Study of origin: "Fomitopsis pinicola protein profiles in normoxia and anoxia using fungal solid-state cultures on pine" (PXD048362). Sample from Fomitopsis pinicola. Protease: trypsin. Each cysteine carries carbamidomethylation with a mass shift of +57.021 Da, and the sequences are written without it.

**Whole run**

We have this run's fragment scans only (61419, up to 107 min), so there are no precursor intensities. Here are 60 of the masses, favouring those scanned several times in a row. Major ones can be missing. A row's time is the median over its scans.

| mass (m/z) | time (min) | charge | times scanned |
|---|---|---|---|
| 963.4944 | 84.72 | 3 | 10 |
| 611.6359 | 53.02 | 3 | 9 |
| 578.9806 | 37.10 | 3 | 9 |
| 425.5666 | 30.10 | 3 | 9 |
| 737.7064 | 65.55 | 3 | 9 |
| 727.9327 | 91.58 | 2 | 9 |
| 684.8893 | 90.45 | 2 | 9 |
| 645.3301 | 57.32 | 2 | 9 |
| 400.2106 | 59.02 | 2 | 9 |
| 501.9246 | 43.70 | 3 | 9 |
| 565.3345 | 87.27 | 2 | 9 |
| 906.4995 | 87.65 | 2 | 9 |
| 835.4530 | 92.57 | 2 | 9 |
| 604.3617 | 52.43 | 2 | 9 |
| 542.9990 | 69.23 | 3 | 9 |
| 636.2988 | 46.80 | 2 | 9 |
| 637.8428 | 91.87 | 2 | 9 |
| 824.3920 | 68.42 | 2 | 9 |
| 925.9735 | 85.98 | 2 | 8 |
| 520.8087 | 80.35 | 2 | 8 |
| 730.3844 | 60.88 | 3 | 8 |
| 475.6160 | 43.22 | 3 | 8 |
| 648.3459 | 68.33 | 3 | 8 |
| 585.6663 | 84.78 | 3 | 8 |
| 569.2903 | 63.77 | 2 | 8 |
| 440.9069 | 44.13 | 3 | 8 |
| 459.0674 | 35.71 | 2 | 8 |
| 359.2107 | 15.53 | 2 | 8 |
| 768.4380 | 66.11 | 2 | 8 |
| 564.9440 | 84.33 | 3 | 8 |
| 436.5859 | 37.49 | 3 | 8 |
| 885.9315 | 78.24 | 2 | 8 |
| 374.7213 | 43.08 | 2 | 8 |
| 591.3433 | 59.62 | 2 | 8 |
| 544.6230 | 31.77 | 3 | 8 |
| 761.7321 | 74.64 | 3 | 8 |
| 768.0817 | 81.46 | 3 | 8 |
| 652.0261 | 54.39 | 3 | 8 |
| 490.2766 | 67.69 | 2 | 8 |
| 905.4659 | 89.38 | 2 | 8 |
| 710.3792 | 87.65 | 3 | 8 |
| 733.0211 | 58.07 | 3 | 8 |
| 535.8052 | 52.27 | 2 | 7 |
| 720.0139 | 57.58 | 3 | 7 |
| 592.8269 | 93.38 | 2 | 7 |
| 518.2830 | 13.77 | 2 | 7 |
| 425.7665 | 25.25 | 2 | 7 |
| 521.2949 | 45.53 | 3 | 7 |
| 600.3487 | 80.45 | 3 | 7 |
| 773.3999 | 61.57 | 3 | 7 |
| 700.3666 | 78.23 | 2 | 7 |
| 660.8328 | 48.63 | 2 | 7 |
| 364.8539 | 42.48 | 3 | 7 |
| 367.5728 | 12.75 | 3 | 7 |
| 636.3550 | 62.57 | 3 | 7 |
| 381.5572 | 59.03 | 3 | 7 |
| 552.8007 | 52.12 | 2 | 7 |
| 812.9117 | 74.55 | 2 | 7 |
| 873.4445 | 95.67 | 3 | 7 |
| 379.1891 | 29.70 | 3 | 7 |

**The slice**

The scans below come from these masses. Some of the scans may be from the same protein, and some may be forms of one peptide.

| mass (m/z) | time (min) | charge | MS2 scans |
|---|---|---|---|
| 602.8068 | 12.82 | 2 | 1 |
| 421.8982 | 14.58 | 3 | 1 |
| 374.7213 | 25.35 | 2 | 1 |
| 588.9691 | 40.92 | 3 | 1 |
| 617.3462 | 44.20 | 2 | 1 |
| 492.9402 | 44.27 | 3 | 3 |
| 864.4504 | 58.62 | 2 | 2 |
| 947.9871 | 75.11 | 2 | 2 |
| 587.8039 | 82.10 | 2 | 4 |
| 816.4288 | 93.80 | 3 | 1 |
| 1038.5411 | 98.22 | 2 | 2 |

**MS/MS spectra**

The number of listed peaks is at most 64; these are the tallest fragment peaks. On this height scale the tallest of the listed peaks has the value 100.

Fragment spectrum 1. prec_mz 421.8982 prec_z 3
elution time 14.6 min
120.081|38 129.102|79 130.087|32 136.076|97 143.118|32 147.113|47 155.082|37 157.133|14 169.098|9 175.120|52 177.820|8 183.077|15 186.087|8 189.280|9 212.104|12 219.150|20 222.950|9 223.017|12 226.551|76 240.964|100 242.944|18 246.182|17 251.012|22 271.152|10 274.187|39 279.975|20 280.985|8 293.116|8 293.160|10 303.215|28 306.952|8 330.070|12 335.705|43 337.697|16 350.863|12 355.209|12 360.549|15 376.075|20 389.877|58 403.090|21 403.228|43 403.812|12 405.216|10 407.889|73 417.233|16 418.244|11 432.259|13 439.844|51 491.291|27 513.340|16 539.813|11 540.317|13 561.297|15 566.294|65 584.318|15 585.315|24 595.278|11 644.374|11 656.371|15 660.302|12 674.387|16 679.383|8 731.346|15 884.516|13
Proposed sequence: NRKGELYEVR - 0.99
Assigned peaks:
136.076,imm Y
175.120,y1+
271.152,b2+
274.187,y2+
293.160,b5++
403.228,y3+
566.294,y4+
585.315,b5+
679.383,y5+

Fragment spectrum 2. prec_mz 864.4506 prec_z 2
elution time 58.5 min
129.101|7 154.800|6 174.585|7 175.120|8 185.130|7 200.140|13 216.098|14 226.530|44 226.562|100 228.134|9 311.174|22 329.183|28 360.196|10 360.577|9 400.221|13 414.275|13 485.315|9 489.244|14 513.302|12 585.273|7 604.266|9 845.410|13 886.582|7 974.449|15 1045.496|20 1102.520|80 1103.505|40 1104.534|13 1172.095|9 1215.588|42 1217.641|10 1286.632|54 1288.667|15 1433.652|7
Proposed sequence: ITNIALGAELQDENAR - 0.99
Assigned peaks:
175.120,y1+
185.130,internal IA
200.140,internal NI-CO
216.098,internal TN
228.134,internal NI
311.174,b3-H2O+
329.183,b3+
360.196,y3+
400.221,internal TNIA
489.244,y4+
513.302,b5+
604.266,y5+
845.410,y7+
974.449,y8+
1045.496,y9+
1102.520,y10+
1215.588,y11+
1286.632,y12+

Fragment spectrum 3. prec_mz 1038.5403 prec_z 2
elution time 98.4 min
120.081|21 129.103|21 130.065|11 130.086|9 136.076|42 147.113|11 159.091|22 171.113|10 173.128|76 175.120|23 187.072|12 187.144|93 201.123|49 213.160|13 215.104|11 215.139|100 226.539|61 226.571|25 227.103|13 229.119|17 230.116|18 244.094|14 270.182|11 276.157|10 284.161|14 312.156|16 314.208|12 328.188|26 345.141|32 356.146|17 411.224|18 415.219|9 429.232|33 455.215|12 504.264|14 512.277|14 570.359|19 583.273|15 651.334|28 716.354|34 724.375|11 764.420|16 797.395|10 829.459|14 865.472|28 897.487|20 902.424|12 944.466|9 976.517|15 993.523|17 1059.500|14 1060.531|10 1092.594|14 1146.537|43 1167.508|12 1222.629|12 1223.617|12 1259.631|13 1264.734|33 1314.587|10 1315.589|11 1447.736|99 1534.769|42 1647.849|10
Proposed sequence: TIVDLSPEEVQTLFDIEK - 0.99
Assigned peaks:
120.081,imm F
129.103,y1-H2O+
130.086,y1-NH3+
147.113,y1+
173.128,internal LS-CO
187.144,a2+
201.123,internal LS
213.160,internal IV
215.104,internal VD
215.139,b2+
227.103,internal PE
229.119,internal DL
230.116,internal QT
276.157,y2+
314.208,b3+
328.188,internal IVD
356.146,internal PEE
411.224,b4-H2O+
415.219,internal VDLS
429.232,b4+
455.215,internal PEEV
504.264,y4+
583.273,internal PEEVQ
651.334,y5+
724.375,y12++
764.420,y6+
865.472,y7+
993.523,y8+
1092.594,y9+
1447.736,y12+
1534.769,y13+
1647.849,y14+

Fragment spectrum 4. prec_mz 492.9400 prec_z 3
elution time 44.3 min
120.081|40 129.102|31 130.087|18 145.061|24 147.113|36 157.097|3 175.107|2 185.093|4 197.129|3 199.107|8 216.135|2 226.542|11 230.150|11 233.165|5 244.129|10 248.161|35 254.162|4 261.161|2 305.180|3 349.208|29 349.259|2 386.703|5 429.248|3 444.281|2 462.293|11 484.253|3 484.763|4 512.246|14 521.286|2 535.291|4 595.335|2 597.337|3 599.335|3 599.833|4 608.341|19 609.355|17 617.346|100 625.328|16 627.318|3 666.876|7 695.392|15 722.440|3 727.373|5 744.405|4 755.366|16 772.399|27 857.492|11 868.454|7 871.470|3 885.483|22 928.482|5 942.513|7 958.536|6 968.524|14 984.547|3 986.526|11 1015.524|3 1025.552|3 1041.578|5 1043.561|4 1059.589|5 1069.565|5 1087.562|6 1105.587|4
Proposed sequence: SGVPREEIFLTTK - 0.99
Assigned peaks:
120.081,imm F
129.102,y1-H2O+
130.087,y1-NH3+
145.061,b2+
147.113,y1+
157.097,internal GV
175.107,y3++
197.129,internal VP
216.135,a3+
230.150,y2-H2O+
233.165,internal IF-CO
244.129,b3+
248.161,y2+
254.162,internal PR
261.161,internal IF
305.180,y5++
349.208,y3+
444.281,y4-H2O+
462.293,y4+
512.246,internal PREE
608.341,y10-H2O++
609.355,y5+
617.346,y10++
625.328,internal PREEI
666.876,y11++
695.392,y12++
722.440,y6+
727.373,a7+
755.366,b7+
772.399,internal PREEIF
868.454,b8+
1015.524,b9+

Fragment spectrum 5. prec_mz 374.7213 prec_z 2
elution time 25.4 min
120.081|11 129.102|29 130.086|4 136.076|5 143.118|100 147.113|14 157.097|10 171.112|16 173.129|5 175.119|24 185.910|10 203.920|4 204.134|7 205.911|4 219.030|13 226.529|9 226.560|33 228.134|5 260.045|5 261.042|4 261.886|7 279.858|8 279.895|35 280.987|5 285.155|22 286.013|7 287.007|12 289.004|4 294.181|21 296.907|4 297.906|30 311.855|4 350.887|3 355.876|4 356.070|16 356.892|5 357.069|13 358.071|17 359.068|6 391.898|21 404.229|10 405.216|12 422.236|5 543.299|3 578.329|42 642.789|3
Proposed sequence: AVGVQFK - 0.95
Assigned peaks:
120.081,imm F
129.102,y1-H2O+
130.086,y1-NH3+
143.118,a2+
147.113,y1+
171.112,b2+
228.134,b3+
285.155,internal GVQ
294.181,y2+
404.229,y3-H2O+
405.216,y3-NH3+
422.236,y3+
578.329,y5+

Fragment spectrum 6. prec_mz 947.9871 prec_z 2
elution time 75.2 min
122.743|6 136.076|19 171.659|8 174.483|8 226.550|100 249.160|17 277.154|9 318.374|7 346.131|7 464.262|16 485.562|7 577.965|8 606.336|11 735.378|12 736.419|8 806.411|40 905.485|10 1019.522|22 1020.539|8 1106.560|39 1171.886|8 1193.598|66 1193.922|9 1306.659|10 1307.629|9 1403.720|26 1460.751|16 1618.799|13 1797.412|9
Proposed sequence: LYGTGPLSSNVAEAAAFAR - 0.99
Assigned peaks:
136.076,imm Y
249.160,a2+
277.154,b2+
464.262,y4+
606.336,y6+
735.378,y7+
806.411,y8+
905.485,y9+
1019.522,y10+
1106.560,y11+
1193.598,y12+
1306.659,y13+
1403.720,y14+
1460.751,y15+
1618.799,y17+

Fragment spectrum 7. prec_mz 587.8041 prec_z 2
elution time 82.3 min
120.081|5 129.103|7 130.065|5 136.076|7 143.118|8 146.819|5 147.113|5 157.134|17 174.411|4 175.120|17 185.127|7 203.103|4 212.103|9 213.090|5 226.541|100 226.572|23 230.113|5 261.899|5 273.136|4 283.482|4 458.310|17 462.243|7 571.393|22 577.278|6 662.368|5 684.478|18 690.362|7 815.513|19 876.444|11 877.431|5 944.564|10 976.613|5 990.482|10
Proposed sequence: ALNWLDTWR - 0.99
Assigned peaks:
157.134,a2+
175.120,y1+
185.127,b2+
462.243,y3+
577.278,y4+
690.362,y5+
876.444,y6+
990.482,y7+
Probable second peptide in the scan: AGTEMLIGLLR (2+, m/z 587.34): b3+ 230.113, y4+ 458.310, y5+ 571.393, y6+ 684.478, y8+ 944.564

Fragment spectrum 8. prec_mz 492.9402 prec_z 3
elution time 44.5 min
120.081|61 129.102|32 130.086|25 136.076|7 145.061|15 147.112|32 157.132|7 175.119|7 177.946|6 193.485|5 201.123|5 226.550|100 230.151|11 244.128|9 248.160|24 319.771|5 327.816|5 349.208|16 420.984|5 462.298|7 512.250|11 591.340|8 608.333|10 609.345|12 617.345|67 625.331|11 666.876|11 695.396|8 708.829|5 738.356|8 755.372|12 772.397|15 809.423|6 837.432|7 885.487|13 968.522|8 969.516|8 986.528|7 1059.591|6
The same precursor as scan 4 and at about the same time. Recurring here: that scan's b7+, y1+, y2+, y3+, y4+, y10++, y11++ and y12++.
Proposed sequence: SGVPREEIFLTTK - 0.99
Assigned peaks:
120.081,imm F
129.102,y1-H2O+
130.086,y1-NH3+
145.061,b2+
147.112,y1+
230.151,y2-H2O+
244.128,b3+
248.160,y2+
349.208,y3+
462.298,y4+
512.250,internal PREE
591.340,y5-H2O+
608.333,y10-H2O++
617.345,y10++
625.331,internal PREEI
666.876,y11++
695.396,y12++
738.356,b7-NH3+
755.372,b7+
772.397,internal PREEIF

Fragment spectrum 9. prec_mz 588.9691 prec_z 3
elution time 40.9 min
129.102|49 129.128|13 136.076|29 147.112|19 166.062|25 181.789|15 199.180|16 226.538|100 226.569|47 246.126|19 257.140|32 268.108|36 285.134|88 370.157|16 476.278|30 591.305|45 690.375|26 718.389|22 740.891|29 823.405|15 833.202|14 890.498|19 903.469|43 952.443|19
Proposed sequence: FHPSKDYSLVDTSLR - 0.90
Assigned peaks:
136.076,imm Y
257.140,a2+
285.134,b2+
476.278,y4+
591.305,y5+
690.375,y6+
740.891,y13++
890.498,y8+

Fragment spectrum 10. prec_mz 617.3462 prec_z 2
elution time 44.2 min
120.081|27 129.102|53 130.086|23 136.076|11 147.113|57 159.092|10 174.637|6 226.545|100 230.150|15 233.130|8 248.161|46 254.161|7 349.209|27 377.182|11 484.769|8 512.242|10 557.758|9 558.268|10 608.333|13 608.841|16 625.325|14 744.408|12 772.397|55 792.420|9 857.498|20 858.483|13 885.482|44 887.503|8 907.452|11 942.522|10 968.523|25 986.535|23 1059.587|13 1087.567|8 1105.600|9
Proposed sequence: PREEIFLTTK - 0.50 / PREELFITTK - 0.50
Assigned peaks (best match):
120.081,imm F
129.102,y1-H2O+
130.086,y1-NH3+
147.113,y1+
230.150,y2-H2O+
248.161,y2+
254.161,b2+
349.209,y3+
484.769,b8-H2O++
512.242,b4+
608.333,precursor-H2O++
608.841,precursor-NH3++
625.325,b5+
744.408,a6+
772.397,b6+
885.482,b7+
968.523,b8-H2O+
986.535,b8+
1059.587,a9+
1087.567,b9+

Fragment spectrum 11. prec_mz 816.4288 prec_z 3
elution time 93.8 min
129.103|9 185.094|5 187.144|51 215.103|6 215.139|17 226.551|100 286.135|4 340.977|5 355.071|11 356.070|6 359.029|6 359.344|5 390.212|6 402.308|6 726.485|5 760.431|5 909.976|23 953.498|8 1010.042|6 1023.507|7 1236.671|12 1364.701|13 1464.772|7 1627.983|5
Compared with scan 3, the neutral mass is about 371.20 Da heavier. Recurring here: that scan's b2+. Shifted by that mass, divided by the ion's charge: that scan's y7+ to 1236.671 (y11+ here), y8+ to 1364.701 (y12+ here), y12++ to 909.976 (y16++ here).
Proposed sequence: TIVDLSPEEVQTLFDIEKAGSR - 0.90
Assigned peaks:
185.094,internal SP
187.144,a2+
215.103,internal VD
215.139,b2+
390.212,y4+
760.431,y7+
909.976,y16++
953.498,y17++
1010.042,y18++
1236.671,y11+
1364.701,y12+

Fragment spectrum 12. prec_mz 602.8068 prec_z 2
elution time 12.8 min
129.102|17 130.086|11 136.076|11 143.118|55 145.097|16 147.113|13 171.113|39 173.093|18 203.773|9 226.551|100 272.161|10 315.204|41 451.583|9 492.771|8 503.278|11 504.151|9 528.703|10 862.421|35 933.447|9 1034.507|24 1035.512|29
Proposed sequence: AVTATEESTPAK - 0.99
Assigned peaks:
129.102,y1-H2O+
130.086,y1-NH3+
143.118,a2+
145.097,internal TA-CO
147.113,y1+
171.113,b2+
173.093,internal TA
272.161,b3+
315.204,y3+
503.278,y5+
862.421,y8+
933.447,y9+
1034.507,y10+
1035.512,y10+ isotope

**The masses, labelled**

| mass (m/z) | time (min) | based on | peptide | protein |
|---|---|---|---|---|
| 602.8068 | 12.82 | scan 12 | AVTATEESTPAK | FK506-binding protein (S8DYZ1) |
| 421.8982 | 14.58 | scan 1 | NRKGELYEVR | Glucose-methanol-choline oxidoreductase N-terminal domain-containing protein (S8ER84) |
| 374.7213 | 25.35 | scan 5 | AVGVQFK | Glucose-methanol-choline oxidoreductase N-terminal domain-containing protein (S8ER84) |
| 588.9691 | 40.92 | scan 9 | FHPSKDYSLVDTSLR | Glucose-methanol-choline oxidoreductase N-terminal domain-containing protein (S8ER84) |
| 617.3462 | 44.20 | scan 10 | PREEIFLTTK (I or L uncertain) | NADP-dependent oxidoreductase domain-containing protein (S8FL78) |
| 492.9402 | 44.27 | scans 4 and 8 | SGVPREEIFLTTK | NADP-dependent oxidoreductase domain-containing protein (S8FL78) |
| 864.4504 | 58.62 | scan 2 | ITNIALGAELQDENAR | FK506-binding protein (S8DYZ1) |
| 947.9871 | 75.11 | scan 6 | LYGTGPLSSNVAEAAAFAR | Glucose-methanol-choline oxidoreductase N-terminal domain-containing protein (S8ER84) |
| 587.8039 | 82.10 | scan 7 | ALNWLDTWR | NADP-dependent oxidoreductase domain-containing protein (S8FL78) |
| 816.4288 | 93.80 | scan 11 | TIVDLSPEEVQTLFDIEKAGSR | NADP-dependent oxidoreductase domain-containing protein (S8FL78) |
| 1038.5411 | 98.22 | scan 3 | TIVDLSPEEVQTLFDIEK | NADP-dependent oxidoreductase domain-containing protein (S8FL78) |

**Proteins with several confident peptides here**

- Scans 1, 5, 6 and 9: 4 peptides of Glucose-methanol-choline oxidoreductase N-terminal domain-containing protein (FOMPIDRAFT_158549, S8ER84, Fomitopsis schrenkii). These scans cover residues 91-105, 204-220 and 315-333 of its 552 residues.
- Scans 2 and 12: 2 peptides of FK506-binding protein (FOMPIDRAFT_1024919, S8DYZ1, Fomitopsis schrenkii). These scans cover residues 30-45 and 223-234 of its 374 residues.
- Scans 3, 4, 7, 8, 10 and 11: 5 peptides of NADP-dependent oxidoreductase domain-containing protein (FOMPIDRAFT_128439, S8FL78, Fomitopsis schrenkii). These scans cover residues 64-76, 120-128 and 253-274 of its 294 residues.